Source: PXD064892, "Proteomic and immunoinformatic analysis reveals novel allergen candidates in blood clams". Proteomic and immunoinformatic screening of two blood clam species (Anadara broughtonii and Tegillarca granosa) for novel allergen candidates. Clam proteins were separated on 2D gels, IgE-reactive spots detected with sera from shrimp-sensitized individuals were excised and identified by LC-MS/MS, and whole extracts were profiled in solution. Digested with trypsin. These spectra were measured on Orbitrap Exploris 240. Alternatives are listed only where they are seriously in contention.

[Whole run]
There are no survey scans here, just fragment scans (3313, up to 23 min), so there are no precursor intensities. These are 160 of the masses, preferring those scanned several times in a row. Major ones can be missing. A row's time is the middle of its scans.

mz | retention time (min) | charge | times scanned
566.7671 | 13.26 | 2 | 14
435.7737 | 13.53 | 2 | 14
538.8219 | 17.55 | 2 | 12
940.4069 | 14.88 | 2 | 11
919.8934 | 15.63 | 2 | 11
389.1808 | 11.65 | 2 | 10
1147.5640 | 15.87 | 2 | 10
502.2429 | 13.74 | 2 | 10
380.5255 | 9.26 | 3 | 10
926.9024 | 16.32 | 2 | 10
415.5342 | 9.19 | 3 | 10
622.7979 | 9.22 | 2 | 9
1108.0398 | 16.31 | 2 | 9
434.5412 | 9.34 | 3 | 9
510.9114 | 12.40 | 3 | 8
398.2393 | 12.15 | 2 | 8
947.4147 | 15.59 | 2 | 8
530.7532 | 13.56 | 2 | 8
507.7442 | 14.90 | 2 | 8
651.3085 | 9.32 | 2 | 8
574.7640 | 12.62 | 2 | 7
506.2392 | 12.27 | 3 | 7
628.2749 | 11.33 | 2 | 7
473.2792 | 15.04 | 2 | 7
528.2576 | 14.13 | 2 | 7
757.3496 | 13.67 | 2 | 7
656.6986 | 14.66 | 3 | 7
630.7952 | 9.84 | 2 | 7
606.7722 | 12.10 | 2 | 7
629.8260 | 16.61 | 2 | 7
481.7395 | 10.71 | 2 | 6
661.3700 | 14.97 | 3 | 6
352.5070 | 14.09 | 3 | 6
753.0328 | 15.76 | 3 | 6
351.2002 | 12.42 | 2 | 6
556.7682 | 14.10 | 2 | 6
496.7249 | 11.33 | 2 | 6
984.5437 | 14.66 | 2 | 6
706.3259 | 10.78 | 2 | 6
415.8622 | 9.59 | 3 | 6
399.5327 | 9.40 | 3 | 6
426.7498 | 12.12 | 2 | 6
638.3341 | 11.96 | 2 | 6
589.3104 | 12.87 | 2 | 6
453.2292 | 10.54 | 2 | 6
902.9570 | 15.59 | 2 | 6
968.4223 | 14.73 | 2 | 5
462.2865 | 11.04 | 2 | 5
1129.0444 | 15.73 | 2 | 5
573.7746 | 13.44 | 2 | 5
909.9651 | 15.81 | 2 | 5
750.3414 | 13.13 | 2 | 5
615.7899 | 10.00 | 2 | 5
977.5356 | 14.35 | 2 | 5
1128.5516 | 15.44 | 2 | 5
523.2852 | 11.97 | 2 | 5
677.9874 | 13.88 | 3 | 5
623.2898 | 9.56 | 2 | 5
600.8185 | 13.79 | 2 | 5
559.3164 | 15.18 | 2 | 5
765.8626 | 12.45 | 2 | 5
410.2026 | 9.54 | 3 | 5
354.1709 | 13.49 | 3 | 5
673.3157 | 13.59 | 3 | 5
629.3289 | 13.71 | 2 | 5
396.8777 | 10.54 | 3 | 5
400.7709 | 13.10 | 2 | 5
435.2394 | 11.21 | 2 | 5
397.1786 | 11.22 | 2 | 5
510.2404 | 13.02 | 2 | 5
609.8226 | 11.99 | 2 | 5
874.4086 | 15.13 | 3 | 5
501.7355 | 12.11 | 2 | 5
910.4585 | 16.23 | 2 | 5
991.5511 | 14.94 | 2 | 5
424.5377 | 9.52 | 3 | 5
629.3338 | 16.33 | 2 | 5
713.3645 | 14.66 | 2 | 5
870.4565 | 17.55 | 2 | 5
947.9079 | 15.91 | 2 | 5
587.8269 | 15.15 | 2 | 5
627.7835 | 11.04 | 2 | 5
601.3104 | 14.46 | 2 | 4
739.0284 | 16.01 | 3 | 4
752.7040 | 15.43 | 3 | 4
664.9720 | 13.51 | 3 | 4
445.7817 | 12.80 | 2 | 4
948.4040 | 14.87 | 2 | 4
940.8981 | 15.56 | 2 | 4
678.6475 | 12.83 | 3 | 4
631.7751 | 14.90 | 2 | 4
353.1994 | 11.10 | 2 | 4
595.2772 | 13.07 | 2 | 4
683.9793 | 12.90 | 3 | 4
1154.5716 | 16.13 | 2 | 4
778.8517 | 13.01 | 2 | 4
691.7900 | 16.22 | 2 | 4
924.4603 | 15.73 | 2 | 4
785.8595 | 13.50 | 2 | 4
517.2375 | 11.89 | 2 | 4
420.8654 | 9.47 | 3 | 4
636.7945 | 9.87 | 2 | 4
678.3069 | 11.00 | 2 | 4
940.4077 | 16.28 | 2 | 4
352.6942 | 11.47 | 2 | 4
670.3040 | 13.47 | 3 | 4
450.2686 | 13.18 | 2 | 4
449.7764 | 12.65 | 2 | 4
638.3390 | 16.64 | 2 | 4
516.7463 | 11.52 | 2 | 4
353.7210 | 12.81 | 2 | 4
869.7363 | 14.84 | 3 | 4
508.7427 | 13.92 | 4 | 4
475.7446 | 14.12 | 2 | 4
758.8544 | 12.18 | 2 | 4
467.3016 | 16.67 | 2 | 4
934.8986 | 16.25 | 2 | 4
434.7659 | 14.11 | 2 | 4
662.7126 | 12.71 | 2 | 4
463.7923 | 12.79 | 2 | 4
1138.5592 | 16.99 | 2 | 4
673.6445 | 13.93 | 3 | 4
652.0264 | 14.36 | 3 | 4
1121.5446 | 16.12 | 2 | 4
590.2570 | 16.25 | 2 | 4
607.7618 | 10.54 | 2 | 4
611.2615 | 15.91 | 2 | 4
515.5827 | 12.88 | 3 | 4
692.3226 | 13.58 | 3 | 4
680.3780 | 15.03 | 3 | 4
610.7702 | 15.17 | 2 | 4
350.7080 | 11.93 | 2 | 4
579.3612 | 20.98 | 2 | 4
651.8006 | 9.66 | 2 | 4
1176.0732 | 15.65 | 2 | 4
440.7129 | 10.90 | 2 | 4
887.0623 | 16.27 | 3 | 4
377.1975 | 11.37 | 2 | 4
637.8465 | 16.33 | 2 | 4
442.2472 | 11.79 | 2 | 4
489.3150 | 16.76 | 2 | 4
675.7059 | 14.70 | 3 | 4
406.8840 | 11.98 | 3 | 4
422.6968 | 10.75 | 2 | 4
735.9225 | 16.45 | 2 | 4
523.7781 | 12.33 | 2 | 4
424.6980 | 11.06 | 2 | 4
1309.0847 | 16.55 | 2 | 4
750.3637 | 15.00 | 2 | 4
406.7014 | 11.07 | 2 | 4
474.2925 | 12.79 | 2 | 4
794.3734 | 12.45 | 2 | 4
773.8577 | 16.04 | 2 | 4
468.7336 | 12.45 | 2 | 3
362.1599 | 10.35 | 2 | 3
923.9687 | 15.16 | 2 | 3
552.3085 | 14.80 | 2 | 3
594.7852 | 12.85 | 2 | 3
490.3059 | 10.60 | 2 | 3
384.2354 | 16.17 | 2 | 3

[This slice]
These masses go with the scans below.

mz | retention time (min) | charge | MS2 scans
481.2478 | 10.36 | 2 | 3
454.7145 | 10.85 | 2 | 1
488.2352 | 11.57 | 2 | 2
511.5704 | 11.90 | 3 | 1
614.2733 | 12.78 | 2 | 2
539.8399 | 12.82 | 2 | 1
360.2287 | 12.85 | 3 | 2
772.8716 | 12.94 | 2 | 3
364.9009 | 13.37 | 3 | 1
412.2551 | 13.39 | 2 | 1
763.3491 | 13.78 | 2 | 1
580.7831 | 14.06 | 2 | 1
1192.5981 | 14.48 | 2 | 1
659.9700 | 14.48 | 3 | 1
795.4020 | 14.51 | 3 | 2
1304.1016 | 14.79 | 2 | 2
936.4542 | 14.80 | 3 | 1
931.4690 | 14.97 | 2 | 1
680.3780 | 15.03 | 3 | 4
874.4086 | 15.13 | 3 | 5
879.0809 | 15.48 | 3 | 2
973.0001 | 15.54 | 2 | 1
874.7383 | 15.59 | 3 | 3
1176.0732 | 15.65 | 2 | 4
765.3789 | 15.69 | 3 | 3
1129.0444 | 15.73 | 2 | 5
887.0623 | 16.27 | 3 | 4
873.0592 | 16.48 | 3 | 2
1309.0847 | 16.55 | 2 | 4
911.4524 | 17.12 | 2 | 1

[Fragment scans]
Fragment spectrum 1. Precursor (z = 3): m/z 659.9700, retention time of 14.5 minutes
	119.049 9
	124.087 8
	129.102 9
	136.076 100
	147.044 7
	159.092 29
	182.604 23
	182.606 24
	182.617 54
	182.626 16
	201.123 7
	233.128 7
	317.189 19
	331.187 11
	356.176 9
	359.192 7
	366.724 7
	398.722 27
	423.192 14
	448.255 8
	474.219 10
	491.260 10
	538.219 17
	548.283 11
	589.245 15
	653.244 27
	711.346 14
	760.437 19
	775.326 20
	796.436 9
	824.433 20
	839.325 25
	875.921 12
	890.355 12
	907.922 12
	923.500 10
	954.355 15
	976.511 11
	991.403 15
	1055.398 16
Annotated peaks:
| m/z | ion |
|---|---|
| 129.102 | y1-H2O |
| 136.076 | Imm-Y |
| 159.092 | Imm-W |
| 233.128 | a2 |
| 359.192 | y3-CH4SO |
| 423.192 | y3 |
| 474.219 | y4-CH4SO |
| 538.219 | y4 |
| 589.245 | y5-CH4SO |
| 653.244 | y5 |
| 775.326 | y6-CH4SO |
| 839.325 | y6 |
| 875.921 | y15-CH4SO++ |
| 890.355 | y7-CH4SO |
| 907.922 | y15++ |
| 923.500 | b8 |
| 954.355 | y7 |
| 991.403 | y8-CH4SO |
| 1055.398 | y8 |
Candidates:
#1 YPVE[Methyl]HGIITDWDDM[Oxidation]EK	35%

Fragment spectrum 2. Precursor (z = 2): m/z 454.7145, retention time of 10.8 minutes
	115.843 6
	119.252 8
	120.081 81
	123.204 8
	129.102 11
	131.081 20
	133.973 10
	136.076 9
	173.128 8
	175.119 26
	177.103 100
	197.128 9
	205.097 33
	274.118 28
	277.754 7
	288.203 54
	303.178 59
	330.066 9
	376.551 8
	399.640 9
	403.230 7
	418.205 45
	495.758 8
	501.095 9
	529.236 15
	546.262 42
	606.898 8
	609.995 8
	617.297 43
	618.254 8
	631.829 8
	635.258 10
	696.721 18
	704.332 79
Annotated peaks: no assignments
Candidates: none found

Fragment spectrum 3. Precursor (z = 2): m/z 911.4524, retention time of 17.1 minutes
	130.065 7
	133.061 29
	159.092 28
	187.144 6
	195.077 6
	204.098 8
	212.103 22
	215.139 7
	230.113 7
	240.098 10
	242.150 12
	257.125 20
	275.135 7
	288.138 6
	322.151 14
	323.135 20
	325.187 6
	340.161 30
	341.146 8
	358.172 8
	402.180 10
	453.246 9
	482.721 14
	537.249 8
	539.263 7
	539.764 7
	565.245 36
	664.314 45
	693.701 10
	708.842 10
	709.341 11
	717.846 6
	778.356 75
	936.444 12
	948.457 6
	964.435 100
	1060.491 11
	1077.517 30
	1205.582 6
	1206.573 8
Annotated peaks:
| m/z | ion |
|---|---|
| 133.061 | y1 |
| 159.092 | Imm-W |
| 187.144 | TI-CO internal |
| 204.098 | y2 |
| 212.103 | QT-H2O internal |
| 215.139 | TI internal |
| 230.113 | QT internal |
| 242.150 | IQ internal |
| 257.125 | y3-H2O |
| 275.135 | y3 |
| 288.138 | b2 |
| 340.161 | QQT-H2O internal |
| 358.172 | QQT internal |
| 402.180 | b3 |
| 537.249 | a4 |
| 565.245 | b4 |
| 664.314 | b5 |
| 778.356 | b6 |
| 936.444 | a7 |
| 964.435 | b7 |
| 1060.491 | b8-NH3 |
| 1077.517 | b8 |
| 1205.582 | b9 |
Candidates:
#1 [Dimethyl]-VC[Carbamidomethyl]NYVNWIQQTIAAN	90%

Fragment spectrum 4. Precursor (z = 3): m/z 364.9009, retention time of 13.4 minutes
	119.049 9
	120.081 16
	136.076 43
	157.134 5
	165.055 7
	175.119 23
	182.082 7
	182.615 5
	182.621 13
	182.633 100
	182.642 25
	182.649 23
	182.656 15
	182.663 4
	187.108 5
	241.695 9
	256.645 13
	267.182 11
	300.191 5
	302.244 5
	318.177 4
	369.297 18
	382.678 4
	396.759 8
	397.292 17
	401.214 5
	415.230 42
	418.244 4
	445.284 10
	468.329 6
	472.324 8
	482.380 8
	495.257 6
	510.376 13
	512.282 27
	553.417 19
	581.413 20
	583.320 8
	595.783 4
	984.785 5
Annotated peaks:
| m/z | ion |
|---|---|
| 175.119 | y1 |
| 256.645 | y4++ |
| 267.182 | b2-NH3 |
| 318.177 | y2 |
| 369.297 | a3 |
| 397.292 | b3 |
| 415.230 | y3 |
| 468.329 | R[Methyl]IIA internal |
| 482.380 | a4 |
| 495.257 | y4-NH3 |
| 510.376 | b4 |
| 512.282 | y4 |
| 553.417 | a5 |
| 581.413 | b5 |
| 583.320 | y5 |
Candidates:
#1 IR[Methyl]IIAPPE[Methyl]R	90%

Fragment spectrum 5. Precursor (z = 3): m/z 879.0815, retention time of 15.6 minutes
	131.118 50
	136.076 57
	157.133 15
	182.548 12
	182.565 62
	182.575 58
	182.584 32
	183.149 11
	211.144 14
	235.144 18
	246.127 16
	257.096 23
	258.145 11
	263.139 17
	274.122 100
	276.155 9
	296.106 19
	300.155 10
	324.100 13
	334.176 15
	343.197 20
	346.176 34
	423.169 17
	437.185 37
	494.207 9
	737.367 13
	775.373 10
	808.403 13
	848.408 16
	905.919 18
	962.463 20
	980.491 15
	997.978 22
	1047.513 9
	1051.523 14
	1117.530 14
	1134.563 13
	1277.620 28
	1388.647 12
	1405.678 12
Annotated peaks: no assignments
Candidates: unknown

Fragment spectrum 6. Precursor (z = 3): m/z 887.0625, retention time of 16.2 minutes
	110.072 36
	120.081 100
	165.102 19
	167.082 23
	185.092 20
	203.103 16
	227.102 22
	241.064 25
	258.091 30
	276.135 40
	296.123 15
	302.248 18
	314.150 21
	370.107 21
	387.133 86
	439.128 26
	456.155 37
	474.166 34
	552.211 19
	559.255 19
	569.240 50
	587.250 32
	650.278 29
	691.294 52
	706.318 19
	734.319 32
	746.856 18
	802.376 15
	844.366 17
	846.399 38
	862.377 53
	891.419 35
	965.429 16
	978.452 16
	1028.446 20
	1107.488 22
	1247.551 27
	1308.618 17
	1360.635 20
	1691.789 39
Annotated peaks:
| m/z | ion |
|---|---|
| 110.072 | Imm-H |
| 120.081 | Imm-F |
| 167.082 | PS-H2O internal |
| 185.092 | PS internal |
| 203.103 | TT internal |
| 227.102 | PE internal |
| 258.091 | b2 |
| 276.135 | FQ internal |
| 387.133 | b3 |
| 456.155 | b4-H2O |
| 474.166 | b4 |
| 559.255 | a5 |
| 569.240 | b5-H2O |
| 587.250 | b5 |
| 650.278 | y5 |
| 734.319 | b6 |
| 802.376 | y7-H2O |
| 844.366 | b7-H2O |
| 862.377 | b7 |
| 1028.446 | b9-H2O |
Candidates:
#1 C[Carbamidomethyl]PESLFQPSFLGM[Oxidation]ETVGIHETTY	90%

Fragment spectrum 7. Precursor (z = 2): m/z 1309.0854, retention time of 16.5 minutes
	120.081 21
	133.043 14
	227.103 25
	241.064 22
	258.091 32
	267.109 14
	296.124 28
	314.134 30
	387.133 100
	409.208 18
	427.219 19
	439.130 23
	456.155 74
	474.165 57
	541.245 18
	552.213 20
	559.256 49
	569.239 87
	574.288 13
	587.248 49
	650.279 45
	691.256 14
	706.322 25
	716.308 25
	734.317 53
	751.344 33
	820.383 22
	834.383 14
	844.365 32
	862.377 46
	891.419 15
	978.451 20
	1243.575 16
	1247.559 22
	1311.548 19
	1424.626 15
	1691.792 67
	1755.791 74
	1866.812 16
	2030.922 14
Annotated peaks:
| m/z | ion |
|---|---|
| 120.081 | Imm-F |
| 133.043 | a1 |
| 227.103 | PE internal |
| 258.091 | b2 |
| 267.109 | HE internal |
| 296.124 | PES-H2O internal |
| 314.134 | PES internal |
| 387.133 | b3 |
| 427.219 | PESL internal |
| 456.155 | b4-H2O |
| 474.165 | b4 |
| 559.256 | a5 |
| 569.239 | b5-H2O |
| 574.288 | PESLF internal |
| 587.248 | b5 |
| 650.279 | y5 |
| 706.322 | a6 |
| 716.308 | b6-H2O |
| 734.317 | b6 |
| 820.383 | y7 |
| 834.383 | a7 |
| 844.365 | b7-H2O |
| 862.377 | b7 |
| 891.419 | y8 |
| 978.451 | y9 |
| 1247.559 | y12-CH4SO |
| 1311.548 | y12 |
| 1424.626 | y13 |
| 1691.792 | y16-CH4SO |
| 1755.791 | y16 |
| 1866.812 | y17-NH3 |
| 2030.922 | y18 |
Candidates:
#1 C[Carbamidomethyl]PESLFQPSFLGM[Oxidation]ESAGIHETTY	99%

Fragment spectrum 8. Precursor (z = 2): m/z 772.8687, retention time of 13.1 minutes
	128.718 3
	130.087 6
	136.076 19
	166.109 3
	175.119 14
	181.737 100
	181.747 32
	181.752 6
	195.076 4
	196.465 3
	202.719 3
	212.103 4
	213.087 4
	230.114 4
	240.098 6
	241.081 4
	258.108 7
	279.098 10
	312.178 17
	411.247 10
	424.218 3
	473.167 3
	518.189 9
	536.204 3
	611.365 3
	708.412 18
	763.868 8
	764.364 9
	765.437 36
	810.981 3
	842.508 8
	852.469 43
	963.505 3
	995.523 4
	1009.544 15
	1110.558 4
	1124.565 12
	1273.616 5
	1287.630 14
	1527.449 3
Annotated peaks: no assignments
Candidates: no reliable match

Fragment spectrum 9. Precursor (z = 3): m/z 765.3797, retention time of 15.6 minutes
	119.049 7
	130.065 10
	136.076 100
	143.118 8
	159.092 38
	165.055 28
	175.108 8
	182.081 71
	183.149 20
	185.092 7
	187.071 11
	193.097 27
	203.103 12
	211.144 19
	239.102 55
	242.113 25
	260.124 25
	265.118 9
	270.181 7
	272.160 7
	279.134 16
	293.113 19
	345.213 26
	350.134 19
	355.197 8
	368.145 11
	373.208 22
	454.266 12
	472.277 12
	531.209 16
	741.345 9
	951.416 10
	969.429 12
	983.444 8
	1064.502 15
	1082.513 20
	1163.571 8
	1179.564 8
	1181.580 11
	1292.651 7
Annotated peaks:
| m/z | ion |
|---|---|
| 136.076 | Imm-Y |
| 175.108 | a2 |
| 182.081 | y1 |
| 183.149 | PI-CO internal |
| 185.092 | b2-H2O |
| 187.071 | EG internal |
| 203.103 | b2 |
| 211.144 | PI internal |
| 239.102 | y2 |
| 242.113 | b3-H2O |
| 260.124 | b3 |
| 265.118 | YE-CO internal |
| 270.181 | GIV internal |
| 272.160 | TGI internal |
| 293.113 | YE internal |
| 345.213 | a4 |
| 350.134 | y3-H2O |
| 355.197 | b4-H2O |
| 368.145 | y3 |
| 373.208 | b4 |
| 454.266 | b5-H2O |
| 472.277 | b5 |
| 531.209 | y4 |
| 741.345 | y6 |
| 1179.564 | y10 |
Candidates:
#1 TTGIVLDSGDGVTHTVPIYEGY	90%

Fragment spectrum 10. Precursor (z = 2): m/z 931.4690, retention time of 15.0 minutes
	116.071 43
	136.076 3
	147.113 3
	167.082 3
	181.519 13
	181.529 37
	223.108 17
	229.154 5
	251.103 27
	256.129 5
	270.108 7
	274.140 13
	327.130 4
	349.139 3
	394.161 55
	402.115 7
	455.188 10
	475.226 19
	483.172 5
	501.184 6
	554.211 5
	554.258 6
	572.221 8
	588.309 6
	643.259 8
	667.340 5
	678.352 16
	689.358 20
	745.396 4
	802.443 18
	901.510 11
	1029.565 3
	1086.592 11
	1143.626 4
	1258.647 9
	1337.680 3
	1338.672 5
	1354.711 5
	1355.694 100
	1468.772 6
Annotated peaks:
| m/z | ion |
|---|---|
| 136.076 | Imm-Y |
| 223.108 | a2 |
| 251.103 | b2 |
| 270.108 | PDG internal |
| 394.161 | b3 |
| 475.226 | y4 |
| 588.309 | y5 |
| 678.352 | y12++ |
| 689.358 | y6 |
| 802.443 | y7 |
| 1086.592 | y9 |
| 1143.626 | y10 |
| 1258.647 | y11 |
| 1337.680 | y12-H2O |
| 1338.672 | y12-NH3 |
| 1355.694 | y12 |
| 1468.772 | y13 |
Candidates:
#1 SYE[Methyl]LPDGQRITIGNER	90%

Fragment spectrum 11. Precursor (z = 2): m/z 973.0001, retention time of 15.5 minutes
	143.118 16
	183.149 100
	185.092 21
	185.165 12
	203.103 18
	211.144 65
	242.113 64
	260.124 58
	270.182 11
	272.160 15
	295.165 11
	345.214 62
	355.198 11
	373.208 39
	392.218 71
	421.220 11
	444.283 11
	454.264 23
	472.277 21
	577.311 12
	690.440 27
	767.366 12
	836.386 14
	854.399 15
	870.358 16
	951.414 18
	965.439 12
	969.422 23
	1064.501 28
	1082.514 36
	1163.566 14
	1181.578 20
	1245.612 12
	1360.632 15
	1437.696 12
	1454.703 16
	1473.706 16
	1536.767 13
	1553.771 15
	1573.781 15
Against scan 9, the neutral mass is about 349.13 Da lighter. The peaks in common include scan 9's b2, b3, b4 and b5. Shifted by that mass: scan 9's y6 to 392.218 (y3 here).
Annotated peaks:
| m/z | ion |
|---|---|
| 183.149 | PI-CO internal |
| 185.092 | b2-H2O |
| 203.103 | b2 |
| 211.144 | PI internal |
| 242.113 | b3-H2O |
| 260.124 | b3 |
| 270.182 | GIV internal |
| 272.160 | TGI internal |
| 295.165 | y2 |
| 345.214 | a4 |
| 355.198 | b4-H2O |
| 373.208 | b4 |
| 392.218 | y3 |
| 444.283 | a5 |
| 454.264 | b5-H2O |
| 472.277 | b5 |
| 1245.612 | y12 |
| 1360.632 | y13 |
| 1454.703 | b15 |
| 1553.771 | b16 |
Candidates:
#1 TTGIVLDSGDGVTHTVPIY	99%

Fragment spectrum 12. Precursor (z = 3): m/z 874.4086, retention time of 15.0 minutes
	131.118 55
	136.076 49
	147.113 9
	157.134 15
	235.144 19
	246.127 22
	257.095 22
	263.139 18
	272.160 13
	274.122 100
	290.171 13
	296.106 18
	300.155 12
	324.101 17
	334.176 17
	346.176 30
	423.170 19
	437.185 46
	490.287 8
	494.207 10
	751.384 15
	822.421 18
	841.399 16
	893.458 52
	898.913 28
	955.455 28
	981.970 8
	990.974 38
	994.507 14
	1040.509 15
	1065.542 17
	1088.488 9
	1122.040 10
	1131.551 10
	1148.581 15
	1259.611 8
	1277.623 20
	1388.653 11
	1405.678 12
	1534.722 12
Annotated peaks: no assignments
Candidates: unidentified

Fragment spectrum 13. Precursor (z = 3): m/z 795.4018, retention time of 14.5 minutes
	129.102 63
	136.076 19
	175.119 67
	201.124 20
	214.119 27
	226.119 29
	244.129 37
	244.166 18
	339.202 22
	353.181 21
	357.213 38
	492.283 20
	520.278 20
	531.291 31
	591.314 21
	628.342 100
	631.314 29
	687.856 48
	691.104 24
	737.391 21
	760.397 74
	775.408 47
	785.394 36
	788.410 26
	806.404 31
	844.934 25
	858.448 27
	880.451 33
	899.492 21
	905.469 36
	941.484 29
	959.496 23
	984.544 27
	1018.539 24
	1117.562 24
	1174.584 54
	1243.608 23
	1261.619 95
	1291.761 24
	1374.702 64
Annotated peaks: no assignments
Candidates: unknown

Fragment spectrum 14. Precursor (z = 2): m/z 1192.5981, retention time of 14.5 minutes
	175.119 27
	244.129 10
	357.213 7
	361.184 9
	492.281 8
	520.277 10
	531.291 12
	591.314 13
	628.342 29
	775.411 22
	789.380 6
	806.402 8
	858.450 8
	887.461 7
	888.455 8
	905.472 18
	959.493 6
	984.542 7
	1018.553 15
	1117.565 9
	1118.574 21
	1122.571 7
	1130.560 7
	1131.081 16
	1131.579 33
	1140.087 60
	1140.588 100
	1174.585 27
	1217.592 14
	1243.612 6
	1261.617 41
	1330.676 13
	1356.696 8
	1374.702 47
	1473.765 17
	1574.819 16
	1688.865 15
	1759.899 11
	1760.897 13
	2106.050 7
Annotated peaks: no assignments
Candidates: no peptide assigned

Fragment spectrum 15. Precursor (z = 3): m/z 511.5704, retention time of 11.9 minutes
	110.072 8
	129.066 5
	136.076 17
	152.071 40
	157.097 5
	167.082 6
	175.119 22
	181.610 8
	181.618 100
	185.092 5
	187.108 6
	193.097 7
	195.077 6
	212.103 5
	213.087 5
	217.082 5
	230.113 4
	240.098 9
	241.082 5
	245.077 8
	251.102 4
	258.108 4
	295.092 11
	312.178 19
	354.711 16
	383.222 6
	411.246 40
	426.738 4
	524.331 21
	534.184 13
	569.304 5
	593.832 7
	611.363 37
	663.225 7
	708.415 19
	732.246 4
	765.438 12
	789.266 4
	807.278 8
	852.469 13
Annotated peaks:
| m/z | ion |
|---|---|
| 110.072 | Imm-H |
| 136.076 | Imm-Y |
| 157.097 | PS-CO internal |
| 167.082 | PS-H2O internal |
| 175.119 | y1 |
| 185.092 | PS internal |
| 217.082 | ES internal |
| 241.082 | b2-H2O |
| 312.178 | y2 |
| 354.711 | y6++ |
| 383.222 | y7++ |
| 411.246 | y3 |
| 426.738 | y8++ |
| 524.331 | y4 |
| 611.363 | y5 |
| 708.415 | y6 |
| 765.438 | y7 |
| 852.469 | y8 |
Candidates:
#1 EEYEESGPSIVHR as its M+1 isotope	90%

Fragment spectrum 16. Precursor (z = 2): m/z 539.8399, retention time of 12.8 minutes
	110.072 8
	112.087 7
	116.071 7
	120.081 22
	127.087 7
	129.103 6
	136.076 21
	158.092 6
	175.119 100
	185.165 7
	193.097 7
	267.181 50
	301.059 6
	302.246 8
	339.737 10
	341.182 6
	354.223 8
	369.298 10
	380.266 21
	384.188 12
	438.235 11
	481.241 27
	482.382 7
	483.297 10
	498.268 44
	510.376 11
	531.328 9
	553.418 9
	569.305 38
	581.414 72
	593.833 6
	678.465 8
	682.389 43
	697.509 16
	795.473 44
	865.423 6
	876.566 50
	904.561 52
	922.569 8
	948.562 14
Compared with scan 4, the neutral mass is about 14.02 Da lighter. Shared peaks include that scan's b4, b5 and y1. Moved by the same mass: scan 4's y4 to 498.268, y5 to 569.305.
Annotated peaks:
| m/z | ion |
|---|---|
| 112.087 | Imm-R-NH3 |
| 158.092 | y1-NH3 |
| 175.119 | y1 |
| 267.181 | b2-NH3 |
| 339.737 | b6++ |
| 369.298 | a3 |
| 380.266 | b3-NH3 |
| 384.188 | y3-NH3 |
| 481.241 | y4-NH3 |
| 482.382 | a4 |
| 483.297 | y8++ |
| 498.268 | y4 |
| 510.376 | b4 |
| 531.328 | precursor-NH3++ |
| 553.418 | a5 |
| 569.305 | y5 |
| 581.414 | b5 |
| 678.465 | b6 |
| 682.389 | y6 |
| 795.473 | y7 |
| 876.566 | a8 |
| 904.561 | b8 |
| 948.562 | y8-NH3 |
Candidates:
#1 IR[Methyl]IIAPPER	90%

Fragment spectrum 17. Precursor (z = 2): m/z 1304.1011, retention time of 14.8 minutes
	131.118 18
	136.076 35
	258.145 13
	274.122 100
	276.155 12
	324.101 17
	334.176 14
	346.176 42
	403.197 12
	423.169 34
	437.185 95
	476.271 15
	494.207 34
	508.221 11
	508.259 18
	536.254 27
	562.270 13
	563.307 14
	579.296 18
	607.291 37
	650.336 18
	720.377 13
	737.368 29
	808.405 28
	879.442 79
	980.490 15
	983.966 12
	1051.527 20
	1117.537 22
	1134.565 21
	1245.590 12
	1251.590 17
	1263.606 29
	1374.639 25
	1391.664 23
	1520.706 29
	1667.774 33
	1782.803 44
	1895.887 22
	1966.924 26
Annotated peaks:
| m/z | ion |
|---|---|
| 136.076 | Imm-Y |
| 258.145 | y2-H2O |
| 274.122 | b2 |
| 276.155 | y2 |
| 324.101 | C[Carbamidomethyl]Y internal |
| 334.176 | YVA internal |
| 423.169 | C[Carbamidomethyl]YV internal |
| 437.185 | b3 |
| 476.271 | y4 |
| 494.207 | C[Carbamidomethyl]YVA internal |
| 508.259 | a4 |
| 536.254 | b4 |
| 563.307 | y5 |
| 579.296 | a5 |
| 607.291 | b5 |
| 650.336 | y6 |
| 720.377 | b6 |
| 737.368 | y7 |
| 808.405 | y8 |
| 879.442 | y9 |
| 980.490 | y10 |
Candidates:
#1 LC[Carbamidomethyl]YVALDFEQEMQTAASSSSLEK	99%

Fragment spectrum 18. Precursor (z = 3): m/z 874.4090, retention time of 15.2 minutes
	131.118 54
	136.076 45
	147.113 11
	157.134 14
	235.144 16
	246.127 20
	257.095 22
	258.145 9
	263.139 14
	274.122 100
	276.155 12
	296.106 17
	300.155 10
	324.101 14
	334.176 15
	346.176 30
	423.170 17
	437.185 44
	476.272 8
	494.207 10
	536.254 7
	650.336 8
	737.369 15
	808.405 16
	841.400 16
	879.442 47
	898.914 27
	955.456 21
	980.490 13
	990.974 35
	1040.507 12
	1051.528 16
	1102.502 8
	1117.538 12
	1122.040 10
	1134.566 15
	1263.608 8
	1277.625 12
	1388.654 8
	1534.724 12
Annotated peaks:
| m/z | ion |
|---|---|
| 136.076 | Imm-Y |
| 147.113 | y1 |
| 246.127 | a2 |
| 258.145 | y2-H2O |
| 274.122 | b2 |
| 276.155 | y2 |
| 300.155 | ALD internal |
| 334.176 | YVA internal |
| 423.170 | C[Carbamidomethyl]YV internal |
| 437.185 | b3 |
| 476.272 | y4 |
| 494.207 | C[Carbamidomethyl]YVA internal |
| 536.254 | b4 |
| 650.336 | y6 |
Candidates:
#1 LC[Carbamidomethyl]YVALDFEQEMQTAATSSSLEK	90%

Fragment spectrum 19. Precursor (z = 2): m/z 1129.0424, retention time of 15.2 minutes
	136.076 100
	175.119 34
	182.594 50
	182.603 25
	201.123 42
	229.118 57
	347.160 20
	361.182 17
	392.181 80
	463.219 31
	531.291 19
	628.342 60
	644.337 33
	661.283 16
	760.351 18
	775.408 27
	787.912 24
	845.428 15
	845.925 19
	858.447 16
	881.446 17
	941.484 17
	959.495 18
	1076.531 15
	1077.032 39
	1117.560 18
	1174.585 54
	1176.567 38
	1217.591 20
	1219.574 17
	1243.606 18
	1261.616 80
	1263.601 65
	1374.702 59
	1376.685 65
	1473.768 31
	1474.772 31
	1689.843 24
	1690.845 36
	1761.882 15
Annotated peaks:
| m/z | ion |
|---|---|
| 136.076 | Imm-Y |
| 175.119 | y1 |
| 201.123 | a2 |
| 229.118 | b2 |
| 361.182 | y3 |
| 392.181 | b3 |
| 531.291 | y5 |
| 628.342 | y6 |
Candidates:
#1 DLYNN[Deamidated]IVLSGGSTMYPGIADR	25%
#2 DLYN[Deamidated]NIVLSGGSTMYPGIADR	15%

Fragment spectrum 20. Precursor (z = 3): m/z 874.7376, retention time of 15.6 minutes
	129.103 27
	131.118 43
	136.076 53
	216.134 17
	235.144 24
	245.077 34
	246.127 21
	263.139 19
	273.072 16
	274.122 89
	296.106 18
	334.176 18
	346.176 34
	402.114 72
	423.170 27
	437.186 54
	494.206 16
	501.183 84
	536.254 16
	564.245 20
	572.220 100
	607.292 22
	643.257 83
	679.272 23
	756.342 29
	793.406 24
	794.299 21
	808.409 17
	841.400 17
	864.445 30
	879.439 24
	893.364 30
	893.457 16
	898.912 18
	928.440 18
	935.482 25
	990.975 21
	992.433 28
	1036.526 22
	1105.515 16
Annotated peaks:
| m/z | ion |
|---|---|
| 129.103 | y1-H2O |
| 136.076 | Imm-Y |
| 246.127 | a2 |
| 274.122 | b2 |
| 334.176 | YVA internal |
| 423.170 | C[Carbamidomethyl]YV internal |
| 437.186 | b3 |
| 494.206 | C[Carbamidomethyl]YVA internal |
| 536.254 | b4 |
| 607.292 | b5 |
| 756.342 | y14++ |
| 893.457 | y9 |
Candidates:
#1 LC[Carbamidomethyl]YVALDFEQ[Deamidated]EMQTAATSSSLEK	30%
#2 LC[Carbamidomethyl]YVALDFEQEMQ[Deamidated]TAATSSSLEK	30%
#3 LC[Carbamidomethyl]YVALDFEQEMQTAATSSSLEK as its M+1 isotope	10%

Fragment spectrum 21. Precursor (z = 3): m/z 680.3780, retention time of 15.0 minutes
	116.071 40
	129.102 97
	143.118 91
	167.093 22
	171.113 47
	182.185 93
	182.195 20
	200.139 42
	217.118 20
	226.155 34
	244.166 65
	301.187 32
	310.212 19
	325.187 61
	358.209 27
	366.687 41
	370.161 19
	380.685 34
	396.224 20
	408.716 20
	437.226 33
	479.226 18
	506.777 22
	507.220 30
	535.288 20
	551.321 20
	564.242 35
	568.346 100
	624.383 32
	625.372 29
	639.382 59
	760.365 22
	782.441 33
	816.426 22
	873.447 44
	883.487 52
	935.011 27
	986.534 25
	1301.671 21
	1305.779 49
Annotated peaks:
| m/z | ion |
|---|---|
| 143.118 | a2 |
| 171.113 | b2 |
| 200.139 | y2-H2O |
| 325.187 | PLN internal |
| 380.685 | b7++ |
| 396.224 | APLN internal |
| 437.226 | b8++ |
| 639.382 | y6 |
| 760.365 | b7 |
| 873.447 | b8 |
| 935.011 | y17++ |
| 986.534 | b9 |
Candidates:
#1 VAPEEHPILLTEAPLNPKA	80%

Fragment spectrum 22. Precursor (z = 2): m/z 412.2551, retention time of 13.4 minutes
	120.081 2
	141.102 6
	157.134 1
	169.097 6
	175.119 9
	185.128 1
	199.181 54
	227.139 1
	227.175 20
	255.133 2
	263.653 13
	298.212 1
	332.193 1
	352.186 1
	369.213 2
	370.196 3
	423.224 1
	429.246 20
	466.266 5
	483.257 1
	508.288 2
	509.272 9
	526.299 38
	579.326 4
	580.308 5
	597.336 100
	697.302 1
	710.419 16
Annotated peaks:
| m/z | ion |
|---|---|
| 141.102 | AP-CO internal |
| 157.134 | IA-CO internal |
| 169.097 | AP internal |
| 185.128 | IA internal |
| 199.181 | a2 |
| 227.175 | b2 |
| 263.653 | y4++ |
| 298.212 | b3 |
| 332.193 | y2 |
| 429.246 | y3 |
| 508.288 | y4-H2O |
| 509.272 | y4-NH3 |
| 526.299 | y4 |
| 579.326 | y5-H2O |
| 580.308 | y5-NH3 |
| 597.336 | y5 |
| 710.419 | y6 |
Candidates:
#1 IIAPPE[Methyl]R[Methyl]	75%
#2 ILAPPE[Methyl]R[Methyl]	15%
Mass alone cannot separate the I and L versions.

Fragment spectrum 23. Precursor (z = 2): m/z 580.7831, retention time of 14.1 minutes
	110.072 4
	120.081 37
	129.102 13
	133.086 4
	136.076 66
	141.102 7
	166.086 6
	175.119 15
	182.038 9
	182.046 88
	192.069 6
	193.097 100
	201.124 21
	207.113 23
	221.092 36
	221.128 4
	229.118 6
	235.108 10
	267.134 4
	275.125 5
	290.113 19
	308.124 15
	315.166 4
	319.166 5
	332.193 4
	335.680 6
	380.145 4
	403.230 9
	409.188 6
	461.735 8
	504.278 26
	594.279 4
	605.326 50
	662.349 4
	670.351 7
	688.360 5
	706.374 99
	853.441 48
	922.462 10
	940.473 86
Annotated peaks:
| m/z | ion |
|---|---|
| 120.081 | Imm-F |
| 136.076 | Imm-Y |
| 193.097 | a2 |
| 207.113 | SF-CO internal |
| 221.092 | b2 |
| 235.108 | SF internal |
| 290.113 | b3-H2O |
| 308.124 | b3 |
| 315.166 | y2-NH3 |
| 332.193 | y2 |
| 403.230 | y3 |
| 461.735 | y8-H2O++ |
| 504.278 | y4 |
| 605.326 | y5 |
| 688.360 | y6-H2O |
| 706.374 | y6 |
| 853.441 | y7 |
| 922.462 | y8-H2O |
| 940.473 | y8 |
Candidates:
#1 GYSFTTTAE[Methyl]R[Methyl]	90%

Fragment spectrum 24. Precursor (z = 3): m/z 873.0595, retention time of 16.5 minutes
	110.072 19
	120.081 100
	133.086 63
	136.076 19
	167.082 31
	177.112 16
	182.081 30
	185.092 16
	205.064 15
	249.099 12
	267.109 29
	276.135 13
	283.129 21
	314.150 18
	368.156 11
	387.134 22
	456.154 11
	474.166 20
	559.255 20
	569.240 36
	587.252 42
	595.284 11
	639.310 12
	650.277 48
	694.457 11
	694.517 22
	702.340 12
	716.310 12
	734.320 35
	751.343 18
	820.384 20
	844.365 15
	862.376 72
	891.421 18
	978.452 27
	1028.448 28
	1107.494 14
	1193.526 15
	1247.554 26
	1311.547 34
Same neutral mass as scan 7, in a different charge state and at about the same time. The peaks in common include that scan's b5, b6, b7, y5, y7, y8, y9 and y12.
Annotated peaks:
| m/z | ion |
|---|---|
| 110.072 | Imm-H |
| 120.081 | Imm-F |
| 136.076 | Imm-Y |
| 167.082 | PS-H2O internal |
| 182.081 | y1 |
| 185.092 | PS internal |
| 205.064 | GM[Oxidation] internal |
| 249.099 | HE-H2O internal |
| 267.109 | HE internal |
| 276.135 | FQ internal |
| 283.129 | y2 |
| 368.156 | HET internal |
| 387.134 | b3 |
| 456.154 | b4-H2O |
| 474.166 | b4 |
| 559.255 | a5 |
| 569.240 | b5-H2O |
| 587.252 | b5 |
| 650.277 | y5 |
| 716.310 | b6-H2O |
| 734.320 | b6 |
| 820.384 | y7 |
| 844.365 | b7-H2O |
| 862.376 | b7 |
| 891.421 | y8 |
| 978.452 | y9 |
| 1028.448 | b9-H2O |
| 1107.494 | y10 |
| 1193.526 | b10 |
| 1247.554 | y12-CH4SO |
| 1311.547 | y12 |
Candidates:
#1 C[Carbamidomethyl]PESLFQPSFLGM[Oxidation]ESAGIHETTY	99%

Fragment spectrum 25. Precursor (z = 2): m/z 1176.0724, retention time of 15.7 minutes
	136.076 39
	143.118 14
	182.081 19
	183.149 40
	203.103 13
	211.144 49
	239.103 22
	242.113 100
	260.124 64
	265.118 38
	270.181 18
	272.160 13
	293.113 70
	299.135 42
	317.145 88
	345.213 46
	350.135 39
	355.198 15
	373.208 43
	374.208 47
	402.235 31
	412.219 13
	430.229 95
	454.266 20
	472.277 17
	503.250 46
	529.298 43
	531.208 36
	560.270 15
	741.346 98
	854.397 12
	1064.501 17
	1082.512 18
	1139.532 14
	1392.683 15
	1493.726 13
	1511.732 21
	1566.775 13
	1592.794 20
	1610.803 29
Annotated peaks:
| m/z | ion |
|---|---|
| 136.076 | Imm-Y |
| 203.103 | b2 |
| 242.113 | b3-H2O |
| 260.124 | b3 |
| 270.181 | GIV internal |
| 272.160 | TGI internal |
| 345.213 | a4 |
| 350.135 | YEG internal |
| 355.198 | b4-H2O |
| 373.208 | b4 |
| 374.208 | PIY internal |
| 454.266 | b5-H2O |
| 472.277 | b5 |
| 503.250 | PIYE internal |
| 560.270 | PIYEG internal |
| 1392.683 | y13 |
Candidates:
#1 TTGIVLDSGDGVSHTVPIYEGYA	60%

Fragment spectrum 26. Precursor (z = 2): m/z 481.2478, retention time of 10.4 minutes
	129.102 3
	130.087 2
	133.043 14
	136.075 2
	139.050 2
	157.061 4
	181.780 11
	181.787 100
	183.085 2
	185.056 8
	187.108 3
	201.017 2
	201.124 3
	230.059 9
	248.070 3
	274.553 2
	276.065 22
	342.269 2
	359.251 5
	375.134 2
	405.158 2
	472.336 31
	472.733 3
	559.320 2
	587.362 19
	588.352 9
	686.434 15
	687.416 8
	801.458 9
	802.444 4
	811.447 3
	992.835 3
Annotated peaks:
| m/z | ion |
|---|---|
| 133.043 | a1 |
| 248.070 | a2 |
| 276.065 | b2 |
| 359.251 | y2 |
| 375.134 | b3 |
| 472.336 | y3 |
| 472.733 | precursor-NH3++ |
| 587.362 | y4 |
| 686.434 | y5 |
| 801.458 | y6 |
Candidates:
#1 C[Carbamidomethyl]DVDIR[Methyl]R[Methyl]	90%

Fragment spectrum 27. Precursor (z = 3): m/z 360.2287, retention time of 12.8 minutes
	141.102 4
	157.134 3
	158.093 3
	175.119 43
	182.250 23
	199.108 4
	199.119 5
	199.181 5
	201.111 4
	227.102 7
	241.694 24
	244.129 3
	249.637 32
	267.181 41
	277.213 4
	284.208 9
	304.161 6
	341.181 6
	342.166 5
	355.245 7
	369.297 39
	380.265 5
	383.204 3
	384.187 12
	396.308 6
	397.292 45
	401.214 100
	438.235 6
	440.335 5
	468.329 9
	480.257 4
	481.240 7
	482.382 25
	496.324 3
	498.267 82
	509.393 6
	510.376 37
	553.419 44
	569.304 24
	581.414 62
The same neutral mass as scan 16, in a different charge state and at about the same time. Recurring here: that scan's b4, b5, y1, y4 and y5.
Annotated peaks:
| m/z | ion |
|---|---|
| 158.093 | y1-NH3 |
| 175.119 | y1 |
| 199.108 | PE-CO internal |
| 201.111 | y3++ |
| 227.102 | PE internal |
| 249.637 | y4++ |
| 267.181 | b2-NH3 |
| 284.208 | b2 |
| 304.161 | y2 |
| 369.297 | a3 |
| 380.265 | b3-NH3 |
| 383.204 | y3-H2O |
| 384.187 | y3-NH3 |
| 397.292 | b3 |
| 401.214 | y3 |
| 468.329 | R[Methyl]IIA internal |
| 480.257 | y4-H2O |
| 481.240 | y4-NH3 |
| 482.382 | a4 |
| 498.267 | y4 |
| 510.376 | b4 |
| 553.419 | a5 |
| 569.304 | y5 |
| 581.414 | b5 |
Candidates:
#1 IR[Methyl]IIAPPER	90%

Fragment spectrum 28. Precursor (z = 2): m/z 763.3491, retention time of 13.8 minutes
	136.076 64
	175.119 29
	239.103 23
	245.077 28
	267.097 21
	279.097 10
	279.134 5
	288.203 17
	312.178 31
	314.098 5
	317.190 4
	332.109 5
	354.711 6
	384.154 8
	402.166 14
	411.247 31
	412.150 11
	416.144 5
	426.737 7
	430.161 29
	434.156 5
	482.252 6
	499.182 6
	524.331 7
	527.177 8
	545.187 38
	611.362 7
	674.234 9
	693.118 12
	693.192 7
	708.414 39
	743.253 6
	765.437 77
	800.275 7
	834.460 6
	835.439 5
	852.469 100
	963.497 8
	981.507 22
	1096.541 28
Annotated peaks:
| m/z | ion |
|---|---|
| 136.076 | Imm-Y |
| 175.119 | y1 |
| 245.077 | DE internal |
| 279.097 | YD internal |
| 312.178 | y2 |
| 314.098 | DES-H2O internal |
| 332.109 | DES internal |
| 354.711 | y6++ |
| 411.247 | y3 |
| 426.737 | y8++ |
| 482.252 | y9-H2O++ |
| 524.331 | y4 |
| 611.362 | y5 |
| 708.414 | y6 |
| 765.437 | y7 |
| 834.460 | y8-H2O |
| 835.439 | y8-NH3 |
| 852.469 | y8 |
| 963.497 | y9-H2O |
| 981.507 | y9 |
| 1096.541 | y10 |
Candidates:
#1 HEYDESGPSIVHR	90%

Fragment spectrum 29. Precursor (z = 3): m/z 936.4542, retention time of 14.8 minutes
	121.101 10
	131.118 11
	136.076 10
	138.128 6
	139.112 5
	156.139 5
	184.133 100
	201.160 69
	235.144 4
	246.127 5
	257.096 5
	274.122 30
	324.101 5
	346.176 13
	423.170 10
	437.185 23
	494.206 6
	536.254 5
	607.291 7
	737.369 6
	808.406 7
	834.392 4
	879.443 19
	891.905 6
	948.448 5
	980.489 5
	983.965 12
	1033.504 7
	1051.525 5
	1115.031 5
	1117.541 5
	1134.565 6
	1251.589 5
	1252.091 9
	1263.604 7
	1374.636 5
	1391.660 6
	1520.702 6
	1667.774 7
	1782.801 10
Annotated peaks:
| m/z | ion |
|---|---|
| 136.076 | Imm-Y |
| 737.369 | y7 |
| 808.406 | y8 |
| 879.443 | y9 |
| 980.489 | y10 |
| 1051.525 | y11 |
Candidates:
#1 EKLC[Carbamidomethyl]YVALDFEQ[Deamidated]EKATAASSSSLEK as its M+2 isotope	50%
#2 EKLC[Carbamidomethyl]YVALDFEQEKATAASSSSLEK as its M+3 isotope	10%
Either deamidation, or the instrument picked a heavier isotope.

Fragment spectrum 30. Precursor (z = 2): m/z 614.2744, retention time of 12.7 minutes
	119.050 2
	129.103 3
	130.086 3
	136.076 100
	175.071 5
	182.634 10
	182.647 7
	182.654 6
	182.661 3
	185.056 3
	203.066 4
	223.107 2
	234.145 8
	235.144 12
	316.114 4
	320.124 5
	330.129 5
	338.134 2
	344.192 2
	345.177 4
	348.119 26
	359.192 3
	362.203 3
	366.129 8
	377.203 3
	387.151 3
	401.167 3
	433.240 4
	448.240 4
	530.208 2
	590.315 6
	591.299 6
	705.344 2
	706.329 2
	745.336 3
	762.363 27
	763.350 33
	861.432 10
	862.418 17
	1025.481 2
Annotated peaks: no assignments
Candidates: unknown

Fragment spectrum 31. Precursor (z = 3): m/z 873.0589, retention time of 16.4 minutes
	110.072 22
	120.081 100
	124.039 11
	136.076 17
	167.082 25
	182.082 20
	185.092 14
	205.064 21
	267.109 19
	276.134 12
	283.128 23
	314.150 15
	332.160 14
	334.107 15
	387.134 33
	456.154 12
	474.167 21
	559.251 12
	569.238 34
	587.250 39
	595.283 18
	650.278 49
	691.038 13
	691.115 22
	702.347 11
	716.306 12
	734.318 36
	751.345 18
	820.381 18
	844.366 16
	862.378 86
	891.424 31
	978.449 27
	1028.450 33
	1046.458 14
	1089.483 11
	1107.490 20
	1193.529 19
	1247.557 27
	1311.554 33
Same neutral mass as scan 7, at another charge and at about the same time. Recurring here: that scan's b5, b6, b7, y5, y7, y8, y9 and y12.
Annotated peaks:
| m/z | ion |
|---|---|
| 110.072 | Imm-H |
| 120.081 | Imm-F |
| 136.076 | Imm-Y |
| 167.082 | PS-H2O internal |
| 182.082 | y1 |
| 185.092 | PS internal |
| 205.064 | GM[Oxidation] internal |
| 267.109 | HE internal |
| 276.134 | FQ internal |
| 283.128 | y2 |
| 314.150 | PSF-H2O internal |
| 332.160 | PSF internal |
| 334.107 | GM[Oxidation]E internal |
| 387.134 | b3 |
| 456.154 | b4-H2O |
| 474.167 | b4 |
| 559.251 | a5 |
| 569.238 | b5-H2O |
| 587.250 | b5 |
| 650.278 | y5 |
| 702.347 | PESLFQ internal |
| 716.306 | b6-H2O |
| 734.318 | b6 |
| 820.381 | y7 |
| 844.366 | b7-H2O |
| 862.378 | b7 |
| 891.424 | y8 |
| 978.449 | y9 |
| 1028.450 | b9-H2O |
| 1046.458 | b9 |
| 1089.483 | y10-H2O |
| 1107.490 | y10 |
| 1193.529 | b10 |
| 1247.557 | y12-CH4SO |
| 1311.554 | y12 |
Candidates:
#1 C[Carbamidomethyl]PESLFQPSFLGM[Oxidation]ESAGIHETTY	99%

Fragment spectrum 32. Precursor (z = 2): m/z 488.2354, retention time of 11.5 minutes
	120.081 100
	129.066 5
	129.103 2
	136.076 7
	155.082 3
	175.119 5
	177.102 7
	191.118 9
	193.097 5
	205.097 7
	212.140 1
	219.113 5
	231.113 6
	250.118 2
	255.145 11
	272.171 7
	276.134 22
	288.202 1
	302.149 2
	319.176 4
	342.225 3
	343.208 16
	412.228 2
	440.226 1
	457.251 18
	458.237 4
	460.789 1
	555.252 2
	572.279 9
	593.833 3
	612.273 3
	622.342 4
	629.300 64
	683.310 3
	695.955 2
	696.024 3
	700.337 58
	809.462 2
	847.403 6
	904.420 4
Annotated peaks:
| m/z | ion |
|---|---|
| 120.081 | Imm-F |
| 129.066 | b2 |
| 175.119 | y1 |
| 177.102 | GF-CO internal |
| 191.118 | FA-CO internal |
| 205.097 | GF internal |
| 219.113 | FA internal |
| 255.145 | y2-NH3 |
| 272.171 | y2 |
| 276.134 | b3 |
| 343.208 | y3 |
| 440.226 | y4-H2O |
| 458.237 | y4 |
| 555.252 | y5-NH3 |
| 572.279 | y5 |
| 612.273 | y6-NH3 |
| 629.300 | y6 |
| 683.310 | y7-NH3 |
| 700.337 | y7 |
| 847.403 | y8 |
| 904.420 | y9 |
Candidates:
#1 AGFAGNDAPR	98%

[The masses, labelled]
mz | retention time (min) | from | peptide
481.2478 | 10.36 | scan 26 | C[Carbamidomethyl]DVDIR[Methyl]R[Methyl]
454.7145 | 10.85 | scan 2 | unknown
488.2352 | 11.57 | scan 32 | AGFAGNDAPR
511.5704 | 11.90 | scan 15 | EEYEESGPSIVHR as its M+1 isotope
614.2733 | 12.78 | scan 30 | unknown
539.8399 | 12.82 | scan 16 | IR[Methyl]IIAPPER
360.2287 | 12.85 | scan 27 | IR[Methyl]IIAPPER
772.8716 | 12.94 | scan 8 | unknown
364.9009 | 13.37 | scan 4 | IR[Methyl]IIAPPE[Methyl]R
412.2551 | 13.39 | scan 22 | IIAPPE[Methyl]R[Methyl] (I or L uncertain)
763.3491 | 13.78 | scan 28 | HEYDESGPSIVHR
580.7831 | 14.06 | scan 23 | GYSFTTTAE[Methyl]R[Methyl]
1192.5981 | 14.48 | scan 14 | unknown
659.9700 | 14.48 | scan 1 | YPVE[Methyl]HGIITDWDDM[Oxidation]EK (only a guess)
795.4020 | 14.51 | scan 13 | unknown
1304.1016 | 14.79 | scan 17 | LC[Carbamidomethyl]YVALDFEQEMQTAASSSSLEK
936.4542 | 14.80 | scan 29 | EKLC[Carbamidomethyl]YVALDFEQ[Deamidated]EKATAASSSSLEK as its M+2 isotope (uncertain)
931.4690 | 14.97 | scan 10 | SYE[Methyl]LPDGQRITIGNER
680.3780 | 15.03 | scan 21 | VAPEEHPILLTEAPLNPKA (uncertain)
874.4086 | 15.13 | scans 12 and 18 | LC[Carbamidomethyl]YVALDFEQEMQTAATSSSLEK
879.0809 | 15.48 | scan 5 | unknown
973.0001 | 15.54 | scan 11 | TTGIVLDSGDGVTHTVPIY
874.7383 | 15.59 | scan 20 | LC[Carbamidomethyl]YVALDFEQ[Deamidated]EMQTAATSSSLEK (only a guess)
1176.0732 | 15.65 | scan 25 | TTGIVLDSGDGVSHTVPIYEGYA (uncertain)
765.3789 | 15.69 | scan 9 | TTGIVLDSGDGVTHTVPIYEGY
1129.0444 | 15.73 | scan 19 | DLYNN[Deamidated]IVLSGGSTMYPGIADR (only a guess)
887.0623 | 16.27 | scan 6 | C[Carbamidomethyl]PESLFQPSFLGM[Oxidation]ETVGIHETTY
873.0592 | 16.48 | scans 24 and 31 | C[Carbamidomethyl]PESLFQPSFLGM[Oxidation]ESAGIHETTY
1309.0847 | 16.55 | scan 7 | C[Carbamidomethyl]PESLFQPSFLGM[Oxidation]ESAGIHETTY
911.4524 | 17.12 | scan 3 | [Dimethyl]-VC[Carbamidomethyl]NYVNWIQQTIAAN